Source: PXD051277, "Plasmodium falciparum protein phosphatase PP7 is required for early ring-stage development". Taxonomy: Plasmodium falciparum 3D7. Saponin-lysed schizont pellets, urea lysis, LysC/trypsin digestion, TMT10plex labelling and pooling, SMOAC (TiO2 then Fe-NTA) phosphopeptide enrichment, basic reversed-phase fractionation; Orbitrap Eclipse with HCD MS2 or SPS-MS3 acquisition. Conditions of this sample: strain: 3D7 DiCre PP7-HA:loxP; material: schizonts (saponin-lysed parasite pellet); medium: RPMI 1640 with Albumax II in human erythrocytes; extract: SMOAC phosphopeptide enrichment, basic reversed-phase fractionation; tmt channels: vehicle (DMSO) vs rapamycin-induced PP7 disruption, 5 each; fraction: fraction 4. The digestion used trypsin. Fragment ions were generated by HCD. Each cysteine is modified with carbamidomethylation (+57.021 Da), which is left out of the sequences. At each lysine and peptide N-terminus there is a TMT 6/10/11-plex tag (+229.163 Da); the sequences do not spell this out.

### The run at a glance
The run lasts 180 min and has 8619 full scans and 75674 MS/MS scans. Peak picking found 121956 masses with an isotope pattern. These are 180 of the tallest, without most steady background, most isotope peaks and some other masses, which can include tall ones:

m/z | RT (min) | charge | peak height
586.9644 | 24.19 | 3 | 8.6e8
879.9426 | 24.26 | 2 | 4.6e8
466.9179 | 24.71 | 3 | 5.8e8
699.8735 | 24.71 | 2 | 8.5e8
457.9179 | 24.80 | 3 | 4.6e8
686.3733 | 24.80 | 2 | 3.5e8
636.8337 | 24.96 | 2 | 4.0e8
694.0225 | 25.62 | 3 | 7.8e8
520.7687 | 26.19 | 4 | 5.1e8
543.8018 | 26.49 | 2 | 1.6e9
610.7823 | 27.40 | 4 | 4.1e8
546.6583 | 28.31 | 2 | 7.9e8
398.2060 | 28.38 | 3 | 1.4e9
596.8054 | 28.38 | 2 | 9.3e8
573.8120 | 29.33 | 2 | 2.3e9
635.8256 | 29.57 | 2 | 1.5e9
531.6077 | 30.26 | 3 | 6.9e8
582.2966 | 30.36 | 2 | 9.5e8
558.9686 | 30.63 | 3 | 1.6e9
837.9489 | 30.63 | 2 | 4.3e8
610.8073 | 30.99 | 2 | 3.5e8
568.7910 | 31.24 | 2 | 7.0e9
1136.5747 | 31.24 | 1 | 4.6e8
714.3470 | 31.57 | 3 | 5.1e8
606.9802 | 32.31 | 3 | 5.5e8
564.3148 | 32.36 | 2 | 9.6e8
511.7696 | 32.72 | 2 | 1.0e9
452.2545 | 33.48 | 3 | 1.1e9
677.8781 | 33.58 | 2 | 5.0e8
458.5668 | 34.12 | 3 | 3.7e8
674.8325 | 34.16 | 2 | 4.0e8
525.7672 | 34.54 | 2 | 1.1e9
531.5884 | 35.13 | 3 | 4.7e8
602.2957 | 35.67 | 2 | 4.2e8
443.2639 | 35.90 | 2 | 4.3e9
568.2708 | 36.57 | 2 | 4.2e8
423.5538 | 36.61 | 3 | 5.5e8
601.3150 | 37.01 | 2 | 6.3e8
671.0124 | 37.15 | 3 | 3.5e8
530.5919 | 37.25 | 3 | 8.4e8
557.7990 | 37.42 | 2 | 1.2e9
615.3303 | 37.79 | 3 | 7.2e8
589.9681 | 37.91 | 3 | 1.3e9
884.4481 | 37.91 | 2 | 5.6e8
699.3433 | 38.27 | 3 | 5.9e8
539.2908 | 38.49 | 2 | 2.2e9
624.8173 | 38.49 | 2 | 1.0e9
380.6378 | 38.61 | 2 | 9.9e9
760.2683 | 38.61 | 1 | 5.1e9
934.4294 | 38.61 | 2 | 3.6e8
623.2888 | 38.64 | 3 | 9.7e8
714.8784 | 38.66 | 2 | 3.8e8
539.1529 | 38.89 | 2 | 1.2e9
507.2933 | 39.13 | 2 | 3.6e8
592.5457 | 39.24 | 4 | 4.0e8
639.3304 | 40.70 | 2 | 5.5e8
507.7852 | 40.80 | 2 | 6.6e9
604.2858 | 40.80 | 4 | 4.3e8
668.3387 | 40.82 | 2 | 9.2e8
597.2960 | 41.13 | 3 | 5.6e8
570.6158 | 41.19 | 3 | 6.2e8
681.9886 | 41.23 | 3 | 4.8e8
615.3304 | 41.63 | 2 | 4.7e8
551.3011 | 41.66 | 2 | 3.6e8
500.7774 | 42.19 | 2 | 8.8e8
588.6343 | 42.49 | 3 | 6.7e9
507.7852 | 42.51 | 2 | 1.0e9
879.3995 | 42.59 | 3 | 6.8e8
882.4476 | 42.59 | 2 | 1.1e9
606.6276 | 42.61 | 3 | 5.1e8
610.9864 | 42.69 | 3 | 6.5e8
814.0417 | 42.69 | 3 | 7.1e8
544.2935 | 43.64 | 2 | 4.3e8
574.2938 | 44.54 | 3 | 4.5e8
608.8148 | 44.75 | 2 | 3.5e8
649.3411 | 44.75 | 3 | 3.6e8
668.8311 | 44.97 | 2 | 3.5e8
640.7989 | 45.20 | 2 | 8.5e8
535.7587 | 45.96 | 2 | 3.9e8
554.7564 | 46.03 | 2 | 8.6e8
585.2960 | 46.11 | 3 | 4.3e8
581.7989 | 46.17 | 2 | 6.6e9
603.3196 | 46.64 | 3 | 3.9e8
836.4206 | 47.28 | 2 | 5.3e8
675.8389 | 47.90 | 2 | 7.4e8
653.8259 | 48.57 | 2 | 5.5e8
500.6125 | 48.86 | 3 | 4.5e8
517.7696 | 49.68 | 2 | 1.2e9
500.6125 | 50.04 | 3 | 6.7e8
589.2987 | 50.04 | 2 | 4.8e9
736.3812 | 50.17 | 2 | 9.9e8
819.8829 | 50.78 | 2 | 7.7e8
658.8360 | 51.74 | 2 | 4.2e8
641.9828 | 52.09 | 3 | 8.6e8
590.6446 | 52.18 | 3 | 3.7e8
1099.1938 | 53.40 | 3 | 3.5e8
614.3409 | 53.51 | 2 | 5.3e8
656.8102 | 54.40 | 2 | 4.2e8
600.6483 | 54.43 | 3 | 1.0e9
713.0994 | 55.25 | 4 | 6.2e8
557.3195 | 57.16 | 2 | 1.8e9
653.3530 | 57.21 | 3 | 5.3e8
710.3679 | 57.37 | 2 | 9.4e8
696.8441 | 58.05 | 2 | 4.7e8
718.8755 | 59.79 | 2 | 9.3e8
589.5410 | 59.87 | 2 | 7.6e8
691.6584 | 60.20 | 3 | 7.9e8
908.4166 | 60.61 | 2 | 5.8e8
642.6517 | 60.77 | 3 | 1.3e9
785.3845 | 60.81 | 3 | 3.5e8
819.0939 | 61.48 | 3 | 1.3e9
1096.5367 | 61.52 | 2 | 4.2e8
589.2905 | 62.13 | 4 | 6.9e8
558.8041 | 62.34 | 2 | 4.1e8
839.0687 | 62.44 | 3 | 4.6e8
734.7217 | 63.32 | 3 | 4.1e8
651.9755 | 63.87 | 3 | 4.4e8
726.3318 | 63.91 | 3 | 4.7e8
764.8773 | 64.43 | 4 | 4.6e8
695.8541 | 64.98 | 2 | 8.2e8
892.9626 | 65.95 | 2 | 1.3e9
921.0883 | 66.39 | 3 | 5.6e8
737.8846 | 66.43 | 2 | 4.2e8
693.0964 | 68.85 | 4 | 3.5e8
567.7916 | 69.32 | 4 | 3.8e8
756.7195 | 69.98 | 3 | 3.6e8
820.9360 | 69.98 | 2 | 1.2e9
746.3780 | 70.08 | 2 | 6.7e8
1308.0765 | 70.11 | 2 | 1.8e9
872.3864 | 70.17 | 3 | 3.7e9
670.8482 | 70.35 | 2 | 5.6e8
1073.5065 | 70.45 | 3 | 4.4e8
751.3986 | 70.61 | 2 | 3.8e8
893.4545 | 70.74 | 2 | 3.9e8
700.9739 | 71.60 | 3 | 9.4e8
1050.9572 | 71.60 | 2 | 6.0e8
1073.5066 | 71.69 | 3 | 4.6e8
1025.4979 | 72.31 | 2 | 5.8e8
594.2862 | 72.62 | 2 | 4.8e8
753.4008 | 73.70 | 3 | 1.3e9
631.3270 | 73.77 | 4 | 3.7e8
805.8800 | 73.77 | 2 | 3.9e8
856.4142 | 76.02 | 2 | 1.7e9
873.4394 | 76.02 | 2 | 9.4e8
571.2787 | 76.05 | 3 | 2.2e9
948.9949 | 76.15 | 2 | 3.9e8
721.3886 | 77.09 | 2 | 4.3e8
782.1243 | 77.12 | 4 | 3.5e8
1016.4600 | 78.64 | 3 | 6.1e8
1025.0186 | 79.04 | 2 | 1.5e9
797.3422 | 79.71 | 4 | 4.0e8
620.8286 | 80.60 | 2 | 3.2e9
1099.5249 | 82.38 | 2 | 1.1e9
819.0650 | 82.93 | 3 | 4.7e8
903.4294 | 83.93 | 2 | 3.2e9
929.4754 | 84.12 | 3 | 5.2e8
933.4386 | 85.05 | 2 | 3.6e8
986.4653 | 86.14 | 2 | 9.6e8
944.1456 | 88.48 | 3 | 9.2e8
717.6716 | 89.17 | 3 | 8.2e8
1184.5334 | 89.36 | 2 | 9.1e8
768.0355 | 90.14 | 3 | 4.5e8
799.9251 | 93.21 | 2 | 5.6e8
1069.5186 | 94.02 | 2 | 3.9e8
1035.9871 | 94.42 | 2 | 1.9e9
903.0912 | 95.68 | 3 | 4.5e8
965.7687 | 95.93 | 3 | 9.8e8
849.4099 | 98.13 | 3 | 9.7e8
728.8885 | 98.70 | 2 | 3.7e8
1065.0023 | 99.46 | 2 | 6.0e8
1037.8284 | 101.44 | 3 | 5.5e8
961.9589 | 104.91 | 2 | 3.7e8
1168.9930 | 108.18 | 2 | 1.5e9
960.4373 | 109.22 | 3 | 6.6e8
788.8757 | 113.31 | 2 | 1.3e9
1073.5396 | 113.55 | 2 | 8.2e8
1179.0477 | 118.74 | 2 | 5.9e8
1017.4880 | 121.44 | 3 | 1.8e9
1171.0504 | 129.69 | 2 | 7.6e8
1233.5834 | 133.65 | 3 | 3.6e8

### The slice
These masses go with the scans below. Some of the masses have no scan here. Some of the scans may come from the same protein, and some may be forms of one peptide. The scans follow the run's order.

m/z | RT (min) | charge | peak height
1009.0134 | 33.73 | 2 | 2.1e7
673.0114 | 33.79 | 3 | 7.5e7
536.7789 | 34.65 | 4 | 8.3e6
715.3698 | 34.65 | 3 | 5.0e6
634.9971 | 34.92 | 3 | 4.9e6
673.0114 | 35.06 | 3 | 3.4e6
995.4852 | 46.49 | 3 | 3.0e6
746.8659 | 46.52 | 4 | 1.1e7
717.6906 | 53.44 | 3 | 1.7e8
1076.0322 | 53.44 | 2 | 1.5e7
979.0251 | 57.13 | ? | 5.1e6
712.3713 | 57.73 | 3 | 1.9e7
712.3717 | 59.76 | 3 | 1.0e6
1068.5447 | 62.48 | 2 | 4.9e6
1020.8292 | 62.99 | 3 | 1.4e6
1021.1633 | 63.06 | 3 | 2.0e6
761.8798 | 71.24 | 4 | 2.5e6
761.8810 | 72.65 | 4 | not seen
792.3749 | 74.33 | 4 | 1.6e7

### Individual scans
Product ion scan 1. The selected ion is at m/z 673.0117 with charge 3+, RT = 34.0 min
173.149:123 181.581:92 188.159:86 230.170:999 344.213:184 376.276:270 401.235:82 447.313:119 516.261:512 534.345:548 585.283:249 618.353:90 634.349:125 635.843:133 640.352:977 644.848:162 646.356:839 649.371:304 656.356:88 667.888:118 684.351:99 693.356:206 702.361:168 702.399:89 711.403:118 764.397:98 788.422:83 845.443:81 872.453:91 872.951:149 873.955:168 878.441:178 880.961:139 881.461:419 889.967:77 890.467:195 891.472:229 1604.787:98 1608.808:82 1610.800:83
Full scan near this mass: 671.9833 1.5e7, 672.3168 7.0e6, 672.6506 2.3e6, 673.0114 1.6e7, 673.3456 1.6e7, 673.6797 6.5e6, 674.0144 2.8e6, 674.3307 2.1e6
Marked peaks: 376.28 (y1 +K) | 447.31 (y2 +A) | 534.35 (y3 +S) | 649.37 (y4 +D) | 764.40 (y5 +D) | 878.44 (y6 +N) | 618.35 (y7++ +K) | 667.89 (y8++ +V) | 344.21 (b1 +N) | 401.24 (b2 +G) | 516.26 (b3 +D) | 702.40 (y9-H3PO4++) | 788.42 (y11-H3PO4++) | 585.28 (b4-H3PO4) | 684.35 (b5-H3PO4) | 635.84 (b8-H3PO4++) | 693.36 (b9-H3PO4++) | 640.35 (prec-H3PO4+++) | 702.36 (int(KNDD)) | 230.17 (cleaved tag)
Plausible peptides:
#1 NGDS(ph)VKNDDSAK (secure)
Source protein: Probable cytosolic iron-sulfur protein assembly protein CIAO1 homolog (PF3D7_1209400, Q8I5V5)

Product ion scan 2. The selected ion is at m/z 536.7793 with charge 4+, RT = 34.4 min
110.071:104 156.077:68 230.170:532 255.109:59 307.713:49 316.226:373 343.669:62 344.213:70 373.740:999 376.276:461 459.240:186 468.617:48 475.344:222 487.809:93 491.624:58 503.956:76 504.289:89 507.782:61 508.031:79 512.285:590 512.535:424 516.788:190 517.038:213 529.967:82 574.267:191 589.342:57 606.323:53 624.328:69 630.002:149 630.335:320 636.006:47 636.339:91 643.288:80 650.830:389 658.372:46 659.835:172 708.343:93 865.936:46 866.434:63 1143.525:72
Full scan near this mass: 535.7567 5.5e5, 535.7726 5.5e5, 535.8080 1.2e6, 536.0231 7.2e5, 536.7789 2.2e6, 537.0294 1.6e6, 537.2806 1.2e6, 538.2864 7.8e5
Marked peaks: 376.28 (y1 +K) | 475.34 (y2 +V) | 316.23 (y3++ +R) | 373.74 (y4++ +D) | 468.62 (y8+++) | 344.21 (b1 +N) | 459.24 (b2 +D) | 574.27 (b3 +D) | 307.71 (y3-NH3++) | 643.29 (b4-H3PO4) | 650.83 (b8-H3PO4++) | 708.34 (b9-H3PO4++) | 512.29 (prec-H3PO4++++) | 658.37 (int(AKND)) | 230.17 (cleaved tag) | 512.54 (prec-H3PO4++++ iso1)
Plausible peptides:
#1 NDDS(ph)AKNDDRVK (secure)
Source protein: Probable cytosolic iron-sulfur protein assembly protein CIAO1 homolog (PF3D7_1209400, Q8I5V5)

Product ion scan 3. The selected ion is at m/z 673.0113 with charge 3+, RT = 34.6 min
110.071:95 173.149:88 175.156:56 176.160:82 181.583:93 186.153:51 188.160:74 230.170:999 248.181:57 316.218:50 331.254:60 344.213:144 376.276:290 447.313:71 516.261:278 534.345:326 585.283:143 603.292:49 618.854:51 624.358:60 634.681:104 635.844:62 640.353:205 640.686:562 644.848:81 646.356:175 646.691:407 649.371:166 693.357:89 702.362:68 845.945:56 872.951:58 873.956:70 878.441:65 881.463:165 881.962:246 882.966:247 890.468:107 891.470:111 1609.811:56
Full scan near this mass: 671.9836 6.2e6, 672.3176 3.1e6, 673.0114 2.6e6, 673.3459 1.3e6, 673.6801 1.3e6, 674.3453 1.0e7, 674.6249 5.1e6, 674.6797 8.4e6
The same precursor as scan 1. Shared peaks include scan 1's b1, b3, y1, y2, y3, y4 and y6.
Marked peaks: 376.28 (y1 +K) | 447.31 (y2 +A) | 534.35 (y3 +S) | 649.37 (y4 +D) | 878.44 (y6 +ND) | 344.21 (b1 +N) | 516.26 (b3 +GD) | 585.28 (b4-H3PO4) | 635.84 (b8-H3PO4++) | 693.36 (b9-H3PO4++) | 316.22 (a1) | 640.35 (prec-H3PO4+++) | 702.36 (int(KNDD)) | 230.17 (cleaved tag)
Plausible peptides:
#1 NGDS(ph)VKNDDSAK (secure)
Source protein: Probable cytosolic iron-sulfur protein assembly protein CIAO1 homolog (PF3D7_1209400, Q8I5V5)

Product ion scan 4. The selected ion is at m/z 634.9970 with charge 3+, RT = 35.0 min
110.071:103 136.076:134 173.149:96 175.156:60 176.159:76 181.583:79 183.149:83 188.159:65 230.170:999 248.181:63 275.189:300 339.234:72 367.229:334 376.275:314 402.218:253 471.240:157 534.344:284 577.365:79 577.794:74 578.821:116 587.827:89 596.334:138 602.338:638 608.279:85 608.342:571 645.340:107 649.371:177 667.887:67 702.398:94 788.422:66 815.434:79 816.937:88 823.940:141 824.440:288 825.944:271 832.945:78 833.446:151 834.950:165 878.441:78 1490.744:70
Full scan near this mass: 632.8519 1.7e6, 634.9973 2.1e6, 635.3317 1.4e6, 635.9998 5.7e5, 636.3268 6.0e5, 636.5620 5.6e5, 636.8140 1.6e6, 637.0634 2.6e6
Relative to scan 3, this peptide measures about 114.04 Da lighter. The peaks in common include scan 3's y1, y3, y4 and y6. Moved by the same mass: that scan's b3 to 402.22 (b2 here).
Marked peaks: 376.28 (y1 +K) | 534.34 (y3 +SA) | 649.37 (y4 +D) | 878.44 (y6 +ND) | 667.89 (y8++ +VK) | 402.22 (b2 +GD) | 702.40 (y9-H3PO4++) | 471.24 (b3-H3PO4) | 578.82 (b7-H3PO4++) | 602.34 (prec-H3PO4+++) | 230.17 (cleaved tag)
Plausible peptides:
#1 GDS(ph)VKNDDSAK (secure)
Source protein: Probable cytosolic iron-sulfur protein assembly protein CIAO1 homolog (PF3D7_1209400, Q8I5V5)

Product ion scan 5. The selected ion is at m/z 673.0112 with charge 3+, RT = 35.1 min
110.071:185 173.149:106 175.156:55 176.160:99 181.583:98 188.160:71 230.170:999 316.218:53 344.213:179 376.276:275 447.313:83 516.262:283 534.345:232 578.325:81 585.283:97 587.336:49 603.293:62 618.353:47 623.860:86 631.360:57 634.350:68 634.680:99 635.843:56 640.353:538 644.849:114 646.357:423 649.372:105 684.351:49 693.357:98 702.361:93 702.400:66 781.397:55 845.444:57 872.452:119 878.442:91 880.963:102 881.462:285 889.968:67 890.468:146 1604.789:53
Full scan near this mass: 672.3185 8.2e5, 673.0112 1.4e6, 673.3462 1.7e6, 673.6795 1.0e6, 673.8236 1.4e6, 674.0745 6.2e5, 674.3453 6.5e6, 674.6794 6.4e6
Same precursor as scan 3. Shared peaks include scan 3's b1, b3, y1, y2, y3, y4 and y6.
Marked peaks: 376.28 (y1 +K) | 447.31 (y2 +A) | 534.35 (y3 +S) | 649.37 (y4 +D) | 878.44 (y6 +ND) | 618.35 (y7++ +K) | 344.21 (b1 +N) | 516.26 (b3 +GD) | 631.36 (y4-H2O) | 702.40 (y9-H3PO4++) | 585.28 (b4-H3PO4) | 684.35 (b5-H3PO4) | 578.33 (b7-H3PO4++) | 635.84 (b8-H3PO4++) | 693.36 (b9-H3PO4++) | 316.22 (a1) | 640.35 (prec-H3PO4+++) | 587.34 (int(KND)) | 702.36 (int(KNDD)) | 230.17 (cleaved tag)
Plausible peptides:
#1 NGDS(ph)VKNDDSAK (secure)
Source protein: Probable cytosolic iron-sulfur protein assembly protein CIAO1 homolog (PF3D7_1209400, Q8I5V5)

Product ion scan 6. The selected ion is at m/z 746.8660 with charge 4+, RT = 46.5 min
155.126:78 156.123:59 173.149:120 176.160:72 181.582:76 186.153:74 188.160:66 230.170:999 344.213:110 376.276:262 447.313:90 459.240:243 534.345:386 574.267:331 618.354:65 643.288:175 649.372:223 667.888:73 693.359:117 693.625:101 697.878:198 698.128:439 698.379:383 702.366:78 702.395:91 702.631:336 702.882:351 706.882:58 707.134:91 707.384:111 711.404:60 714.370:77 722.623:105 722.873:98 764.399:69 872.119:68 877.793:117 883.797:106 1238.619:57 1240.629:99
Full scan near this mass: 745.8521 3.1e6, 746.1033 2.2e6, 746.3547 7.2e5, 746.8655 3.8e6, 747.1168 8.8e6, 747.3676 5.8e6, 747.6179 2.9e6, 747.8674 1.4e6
Compared with scan 1, the neutral mass is about 967.42 Da heavier. Shared peaks include that scan's b1, y1, y2, y3, y4, y5, y7++ and y8++.
Marked peaks: 376.28 (y1 +K) | 447.31 (y2 +A) | 534.35 (y3 +S) | 649.37 (y4 +D) | 764.40 (y5 +D) | 618.35 (y7++ +KN) | 667.89 (y8++ +V) | 344.21 (b1 +N) | 459.24 (b2 +D) | 574.27 (b3 +D) | 702.40 (y9-H3PO4++) | 643.29 (b4-H3PO4) | 693.36 (b9-H3PO4++) | 702.37 (int(KNDD)) | 230.17 (cleaved tag)
Plausible peptides:
#1 NDDS(ph)VKNGDS(ph)VKNDDSAK (secure)
Source protein: Probable cytosolic iron-sulfur protein assembly protein CIAO1 homolog (PF3D7_1209400, Q8I5V5)

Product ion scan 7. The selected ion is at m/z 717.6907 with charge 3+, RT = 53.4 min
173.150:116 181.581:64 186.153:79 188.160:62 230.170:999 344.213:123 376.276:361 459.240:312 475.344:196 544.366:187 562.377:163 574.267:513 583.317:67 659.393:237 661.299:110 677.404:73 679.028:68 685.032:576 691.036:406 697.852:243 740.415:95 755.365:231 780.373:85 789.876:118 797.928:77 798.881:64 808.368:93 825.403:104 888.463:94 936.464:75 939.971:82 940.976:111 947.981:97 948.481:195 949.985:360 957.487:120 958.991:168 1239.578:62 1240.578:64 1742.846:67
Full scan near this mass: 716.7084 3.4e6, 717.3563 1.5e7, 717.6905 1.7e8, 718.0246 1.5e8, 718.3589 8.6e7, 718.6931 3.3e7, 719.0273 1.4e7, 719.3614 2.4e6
Marked peaks: 376.28 (y1 +K) | 475.34 (y2 +V) | 344.21 (b1 +N) | 459.24 (b2 +D) | 574.27 (b3 +D) | 661.30 (b4 +S) | 808.37 (b5 +F) | 583.32 (b6++ +K) | 697.85 (b8++ +ND) | 755.37 (b9++ +D) | 544.37 (y3-H3PO4) | 659.39 (y4-H3PO4) | 888.46 (y6-H3PO4) | 740.42 (y9-H3PO4++) | 797.93 (y10-H3PO4++) | 789.88 (b10-H3PO4++) | 780.37 (a5) | 685.03 (prec-H3PO4+++) | 230.17 (cleaved tag)
Plausible peptides:
#1 NDDSFKNDDS(ph)VK (secure)
Source protein: Probable cytosolic iron-sulfur protein assembly protein CIAO1 homolog (PF3D7_1209400, Q8I5V5)

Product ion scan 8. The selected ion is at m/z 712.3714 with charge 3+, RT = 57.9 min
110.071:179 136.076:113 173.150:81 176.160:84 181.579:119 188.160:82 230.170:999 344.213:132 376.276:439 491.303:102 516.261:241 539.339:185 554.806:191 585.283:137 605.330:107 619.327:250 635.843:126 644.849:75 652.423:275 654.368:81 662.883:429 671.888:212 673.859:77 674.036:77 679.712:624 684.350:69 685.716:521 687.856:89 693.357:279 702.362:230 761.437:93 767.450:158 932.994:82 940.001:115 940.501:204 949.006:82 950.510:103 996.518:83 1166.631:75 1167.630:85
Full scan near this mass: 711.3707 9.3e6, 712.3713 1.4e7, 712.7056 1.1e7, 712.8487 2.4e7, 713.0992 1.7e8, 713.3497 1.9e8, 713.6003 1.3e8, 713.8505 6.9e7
Marked peaks: 376.28 (y1 +K) | 539.34 (y2 +Y) | 652.42 (y3 +I) | 767.45 (y4 +D) | 996.52 (y6 +ND) | 344.21 (b1 +N) | 516.26 (b3 +GD) | 761.44 (y9-H3PO4++) | 585.28 (b4-H3PO4) | 684.35 (b5-H3PO4) | 635.84 (b8-H3PO4++) | 693.36 (b9-H3PO4++) | 679.71 (prec-H3PO4+++) | 702.36 (int(KNDD)) | 136.08 (imm(Y)) | 230.17 (cleaved tag)
Plausible peptides:
#1 NGDS(ph)VKNDDIYK (secure)
Source protein: Probable cytosolic iron-sulfur protein assembly protein CIAO1 homolog (PF3D7_1209400, Q8I5V5)

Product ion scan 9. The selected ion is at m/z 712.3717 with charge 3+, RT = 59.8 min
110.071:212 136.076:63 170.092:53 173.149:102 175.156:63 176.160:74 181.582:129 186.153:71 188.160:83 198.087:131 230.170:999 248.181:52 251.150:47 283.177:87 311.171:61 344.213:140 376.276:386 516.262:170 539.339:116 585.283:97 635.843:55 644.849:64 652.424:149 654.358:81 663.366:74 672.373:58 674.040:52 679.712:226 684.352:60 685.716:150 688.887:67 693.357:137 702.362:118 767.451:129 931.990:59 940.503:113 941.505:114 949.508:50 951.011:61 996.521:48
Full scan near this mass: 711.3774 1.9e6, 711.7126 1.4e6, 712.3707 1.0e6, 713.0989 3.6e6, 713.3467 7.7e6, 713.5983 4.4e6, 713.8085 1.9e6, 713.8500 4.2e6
The same precursor as scan 8, but 2 min later. Shared peaks include scan 8's b1, b3, y1, y2, y3, y4 and y6.
Marked peaks: 376.28 (y1 +K) | 539.34 (y2 +Y) | 652.42 (y3 +I) | 767.45 (y4 +D) | 996.52 (y6 +ND) | 344.21 (b1 +N) | 516.26 (b3 +GD) | 585.28 (b4-H3PO4) | 684.35 (b5-H3PO4) | 635.84 (b8-H3PO4++) | 693.36 (b9-H3PO4++) | 679.71 (prec-H3PO4+++) | 702.36 (int(KNDD)) | 136.08 (imm(Y)) | 230.17 (cleaved tag)
Plausible peptides:
#1 NGDS(ph)VKNDDIYK (secure)
Source protein: Probable cytosolic iron-sulfur protein assembly protein CIAO1 homolog (PF3D7_1209400, Q8I5V5)

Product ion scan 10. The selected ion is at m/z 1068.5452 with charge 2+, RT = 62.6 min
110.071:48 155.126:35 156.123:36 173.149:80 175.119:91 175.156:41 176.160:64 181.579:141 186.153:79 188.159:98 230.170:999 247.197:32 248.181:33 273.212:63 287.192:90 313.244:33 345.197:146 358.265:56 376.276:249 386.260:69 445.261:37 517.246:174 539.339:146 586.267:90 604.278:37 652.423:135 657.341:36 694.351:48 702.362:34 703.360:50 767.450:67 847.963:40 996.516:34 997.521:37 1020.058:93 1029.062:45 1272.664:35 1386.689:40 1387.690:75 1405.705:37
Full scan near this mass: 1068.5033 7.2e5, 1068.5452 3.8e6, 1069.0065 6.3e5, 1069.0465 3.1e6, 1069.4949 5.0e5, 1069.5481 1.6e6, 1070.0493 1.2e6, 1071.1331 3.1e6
Compared with scan 9, the neutral mass is about 0.98 Da heavier. The peaks in common include scan 9's y1, y2, y3, y4 and y6. Moved by the same mass: that scan's b1 to 345.20, b3 to 517.25.
Marked peaks: 376.28 (y1 +K) | 539.34 (y2 +Y) | 652.42 (y3 +I) | 767.45 (y4 +D) | 996.52 (y6 +ND) | 345.20 (b1 +N(deam)) | 517.25 (b3 +GD) | 358.27 (y1-H2O) | 586.27 (b4-H3PO4) | 1386.69 (b9-H3PO4) | 702.36 (int(KNDD)) | 230.17 (cleaved tag) | 997.52 (y6 iso1)
Plausible peptides:
#1 N(deam)GDS(ph)VKNDDIYK (favoured)
Source protein: Probable cytosolic iron-sulfur protein assembly protein CIAO1 homolog (PF3D7_1209400, Q8I5V5), if the peptide is right

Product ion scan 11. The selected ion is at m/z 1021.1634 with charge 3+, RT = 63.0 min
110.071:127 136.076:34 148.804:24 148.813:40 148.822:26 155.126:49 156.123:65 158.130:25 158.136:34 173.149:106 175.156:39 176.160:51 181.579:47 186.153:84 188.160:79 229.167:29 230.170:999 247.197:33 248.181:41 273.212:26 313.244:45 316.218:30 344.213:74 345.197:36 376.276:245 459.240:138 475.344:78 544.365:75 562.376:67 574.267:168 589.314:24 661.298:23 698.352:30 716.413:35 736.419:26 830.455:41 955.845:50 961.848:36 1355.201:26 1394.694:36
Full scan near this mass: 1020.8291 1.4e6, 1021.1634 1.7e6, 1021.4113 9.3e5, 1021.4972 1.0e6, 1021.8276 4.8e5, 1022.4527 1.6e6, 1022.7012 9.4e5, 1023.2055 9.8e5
Marked peaks: 376.28 (y1 +K) | 475.34 (y2 +V) | 344.21 (b1 +N) | 459.24 (b2 +D) | 574.27 (b3 +D) | 661.30 (b4 +S) | 1394.69 (b8) | 544.37 (y3-H3PO4) | 716.41 (y5-H3PO4) | 830.46 (y6-H3PO4) | 316.22 (a1) | 230.17 (cleaved tag)
Plausible peptides:
#1 NDDSFKNDDS(ph)VKNGDS(ph)VK at M+1 (secure)
Source protein: Probable cytosolic iron-sulfur protein assembly protein CIAO1 homolog (PF3D7_1209400, Q8I5V5)

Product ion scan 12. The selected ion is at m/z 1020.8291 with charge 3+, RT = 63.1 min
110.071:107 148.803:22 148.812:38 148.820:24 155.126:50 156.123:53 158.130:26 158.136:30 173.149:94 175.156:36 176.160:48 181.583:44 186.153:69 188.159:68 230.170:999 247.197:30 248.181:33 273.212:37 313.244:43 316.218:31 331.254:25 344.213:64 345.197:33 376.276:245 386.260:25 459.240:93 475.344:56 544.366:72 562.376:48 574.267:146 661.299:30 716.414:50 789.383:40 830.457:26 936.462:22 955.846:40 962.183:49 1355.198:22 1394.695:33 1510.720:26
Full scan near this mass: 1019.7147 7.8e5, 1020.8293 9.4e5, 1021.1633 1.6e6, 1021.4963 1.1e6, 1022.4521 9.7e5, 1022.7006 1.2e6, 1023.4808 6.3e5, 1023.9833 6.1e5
Against scan 7, this peptide measures about 909.42 Da heavier. Recurring here: scan 7's b1, b2, b3, b4, y1 and y2.
Marked peaks: 376.28 (y1 +K) | 475.34 (y2 +V) | 344.21 (b1 +N) | 459.24 (b2 +D) | 574.27 (b3 +D) | 661.30 (b4 +S) | 1394.70 (b8) | 544.37 (y3-H3PO4) | 716.41 (y5-H3PO4) | 830.46 (y6-H3PO4) | 316.22 (a1) | 230.17 (cleaved tag)
Plausible peptides:
#1 NDDSFKNDDS(ph)VKNGDS(ph)VK (secure)
Source protein: Probable cytosolic iron-sulfur protein assembly protein CIAO1 homolog (PF3D7_1209400, Q8I5V5)

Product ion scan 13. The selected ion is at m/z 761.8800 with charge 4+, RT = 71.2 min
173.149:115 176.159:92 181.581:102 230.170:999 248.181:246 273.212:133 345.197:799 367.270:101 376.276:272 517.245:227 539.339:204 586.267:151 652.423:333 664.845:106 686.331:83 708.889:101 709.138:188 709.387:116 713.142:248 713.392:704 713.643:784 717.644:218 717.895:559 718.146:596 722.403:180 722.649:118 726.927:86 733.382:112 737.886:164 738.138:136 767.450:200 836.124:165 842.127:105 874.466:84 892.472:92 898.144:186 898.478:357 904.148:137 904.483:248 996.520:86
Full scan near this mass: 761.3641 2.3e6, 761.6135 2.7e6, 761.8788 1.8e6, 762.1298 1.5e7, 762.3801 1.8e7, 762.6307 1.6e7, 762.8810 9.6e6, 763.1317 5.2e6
Relative to scan 9, the neutral mass is about 909.40 Da heavier. Recurring here: that scan's y1, y2, y3, y4 and y6.
Marked peaks: 376.28 (y1 +K) | 539.34 (y2 +Y) | 652.42 (y3 +I) | 767.45 (y4 +D) | 996.52 (y6 +ND) | 726.93 (y8++ +VK) | 904.48 (y12-H3PO4++) | 230.17 (cleaved tag)
Plausible peptides:
#1 NGDS(ph)VKNGDS(ph)VKNDDIYK (probable)
Source protein: Probable cytosolic iron-sulfur protein assembly protein CIAO1 homolog (PF3D7_1209400, Q8I5V5)

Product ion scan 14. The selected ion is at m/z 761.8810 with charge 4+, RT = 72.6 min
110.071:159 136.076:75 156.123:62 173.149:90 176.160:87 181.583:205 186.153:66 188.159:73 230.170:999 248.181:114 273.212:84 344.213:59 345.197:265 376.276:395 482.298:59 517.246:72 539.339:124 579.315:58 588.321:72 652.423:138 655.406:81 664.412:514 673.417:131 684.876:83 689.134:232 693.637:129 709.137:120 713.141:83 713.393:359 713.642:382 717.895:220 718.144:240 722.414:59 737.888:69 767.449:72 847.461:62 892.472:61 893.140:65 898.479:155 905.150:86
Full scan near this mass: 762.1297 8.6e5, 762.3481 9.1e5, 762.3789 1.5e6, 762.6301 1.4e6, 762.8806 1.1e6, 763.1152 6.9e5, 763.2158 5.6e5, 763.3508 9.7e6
The same precursor as scan 13. The peaks in common include scan 13's y1, y2, y3 and y4.
Marked peaks: 376.28 (y1 +K) | 539.34 (y2 +Y) | 652.42 (y3 +I) | 767.45 (y4 +D) | 344.21 (b1 +N) | 847.46 (y11-H3PO4++) | 136.08 (imm(Y)) | 230.17 (cleaved tag)
Plausible peptides:
#1 NGDS(ph)VKNGDS(ph)VKNDDIYK (probable)
Source protein: Probable cytosolic iron-sulfur protein assembly protein CIAO1 homolog (PF3D7_1209400, Q8I5V5)

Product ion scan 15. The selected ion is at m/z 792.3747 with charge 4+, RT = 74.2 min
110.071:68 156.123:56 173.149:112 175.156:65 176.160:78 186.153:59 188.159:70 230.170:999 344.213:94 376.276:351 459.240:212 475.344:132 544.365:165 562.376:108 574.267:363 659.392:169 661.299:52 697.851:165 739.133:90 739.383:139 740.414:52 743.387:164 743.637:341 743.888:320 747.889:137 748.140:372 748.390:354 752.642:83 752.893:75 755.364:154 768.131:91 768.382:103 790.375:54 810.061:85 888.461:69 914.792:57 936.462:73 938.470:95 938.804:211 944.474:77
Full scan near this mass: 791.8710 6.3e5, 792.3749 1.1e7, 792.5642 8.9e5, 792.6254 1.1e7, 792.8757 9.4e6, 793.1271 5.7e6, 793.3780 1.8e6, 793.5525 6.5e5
Compared with scan 7, this peptide measures about 1015.42 Da heavier. Recurring here: that scan's b1, b2, b3, b4, b8++, b9++, y1 and y2.
Marked peaks: 376.28 (y1 +K) | 475.34 (y2 +V) | 344.21 (b1 +N) | 459.24 (b2 +D) | 574.27 (b3 +D) | 661.30 (b4 +S) | 697.85 (b8++) | 755.36 (b9++ +D) | 544.37 (y3-H3PO4) | 659.39 (y4-H3PO4) | 888.46 (y6-H3PO4) | 230.17 (cleaved tag)
Plausible peptides:
#1 NDDSFKNDDS(ph)FKNDDS(ph)VK (secure)
Source protein: Probable cytosolic iron-sulfur protein assembly protein CIAO1 homolog (PF3D7_1209400, Q8I5V5)

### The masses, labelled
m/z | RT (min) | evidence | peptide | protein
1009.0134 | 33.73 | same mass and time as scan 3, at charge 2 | NGDS(ph)VKNDDSAK | Probable cytosolic iron-sulfur protein assembly protein CIAO1 homolog (Q8I5V5)
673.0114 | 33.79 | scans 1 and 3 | NGDS(ph)VKNDDSAK | Probable cytosolic iron-sulfur protein assembly protein CIAO1 homolog (Q8I5V5)
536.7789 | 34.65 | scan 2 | NDDS(ph)AKNDDRVK | Probable cytosolic iron-sulfur protein assembly protein CIAO1 homolog (Q8I5V5)
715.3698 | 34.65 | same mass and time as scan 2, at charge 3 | NDDS(ph)AKNDDRVK | Probable cytosolic iron-sulfur protein assembly protein CIAO1 homolog (Q8I5V5)
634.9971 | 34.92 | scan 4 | GDS(ph)VKNDDSAK | Probable cytosolic iron-sulfur protein assembly protein CIAO1 homolog (Q8I5V5)
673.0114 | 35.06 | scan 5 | NGDS(ph)VKNDDSAK | Probable cytosolic iron-sulfur protein assembly protein CIAO1 homolog (Q8I5V5)
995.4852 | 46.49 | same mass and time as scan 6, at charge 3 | NDDS(ph)VKNGDS(ph)VKNDDSAK | Probable cytosolic iron-sulfur protein assembly protein CIAO1 homolog (Q8I5V5)
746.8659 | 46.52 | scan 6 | NDDS(ph)VKNGDS(ph)VKNDDSAK | Probable cytosolic iron-sulfur protein assembly protein CIAO1 homolog (Q8I5V5)
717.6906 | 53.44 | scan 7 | NDDSFKNDDS(ph)VK | Probable cytosolic iron-sulfur protein assembly protein CIAO1 homolog (Q8I5V5)
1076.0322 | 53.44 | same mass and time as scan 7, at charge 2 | NDDSFKNDDS(ph)VK | Probable cytosolic iron-sulfur protein assembly protein CIAO1 homolog (Q8I5V5)
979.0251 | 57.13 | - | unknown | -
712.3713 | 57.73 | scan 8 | NGDS(ph)VKNDDIYK | Probable cytosolic iron-sulfur protein assembly protein CIAO1 homolog (Q8I5V5)
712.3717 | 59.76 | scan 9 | NGDS(ph)VKNDDIYK | Probable cytosolic iron-sulfur protein assembly protein CIAO1 homolog (Q8I5V5)
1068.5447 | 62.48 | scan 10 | N(deam)GDS(ph)VKNDDIYK (uncertain) | Probable cytosolic iron-sulfur protein assembly protein CIAO1 homolog (Q8I5V5), if the peptide is right
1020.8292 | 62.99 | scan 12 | NDDSFKNDDS(ph)VKNGDS(ph)VK | Probable cytosolic iron-sulfur protein assembly protein CIAO1 homolog (Q8I5V5)
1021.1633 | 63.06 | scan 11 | NDDSFKNDDS(ph)VKNGDS(ph)VK at M+1 | Probable cytosolic iron-sulfur protein assembly protein CIAO1 homolog (Q8I5V5)
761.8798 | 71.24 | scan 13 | NGDS(ph)VKNGDS(ph)VKNDDIYK | Probable cytosolic iron-sulfur protein assembly protein CIAO1 homolog (Q8I5V5)
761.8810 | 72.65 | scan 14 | NGDS(ph)VKNGDS(ph)VKNDDIYK | Probable cytosolic iron-sulfur protein assembly protein CIAO1 homolog (Q8I5V5)
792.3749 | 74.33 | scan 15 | NDDSFKNDDS(ph)FKNDDS(ph)VK | Probable cytosolic iron-sulfur protein assembly protein CIAO1 homolog (Q8I5V5)

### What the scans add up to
- Scans 1, 2, 3, 4, 5, 6, 7, 8, 9, 11, 12, 13, 14 and 15: 9 peptides of Probable cytosolic iron-sulfur protein assembly protein CIAO1 homolog (PF3D7_1209400, Q8I5V5). These scans cover residues 186-221 and 228-245 of its 792 residues. Scan 10 may belong here too.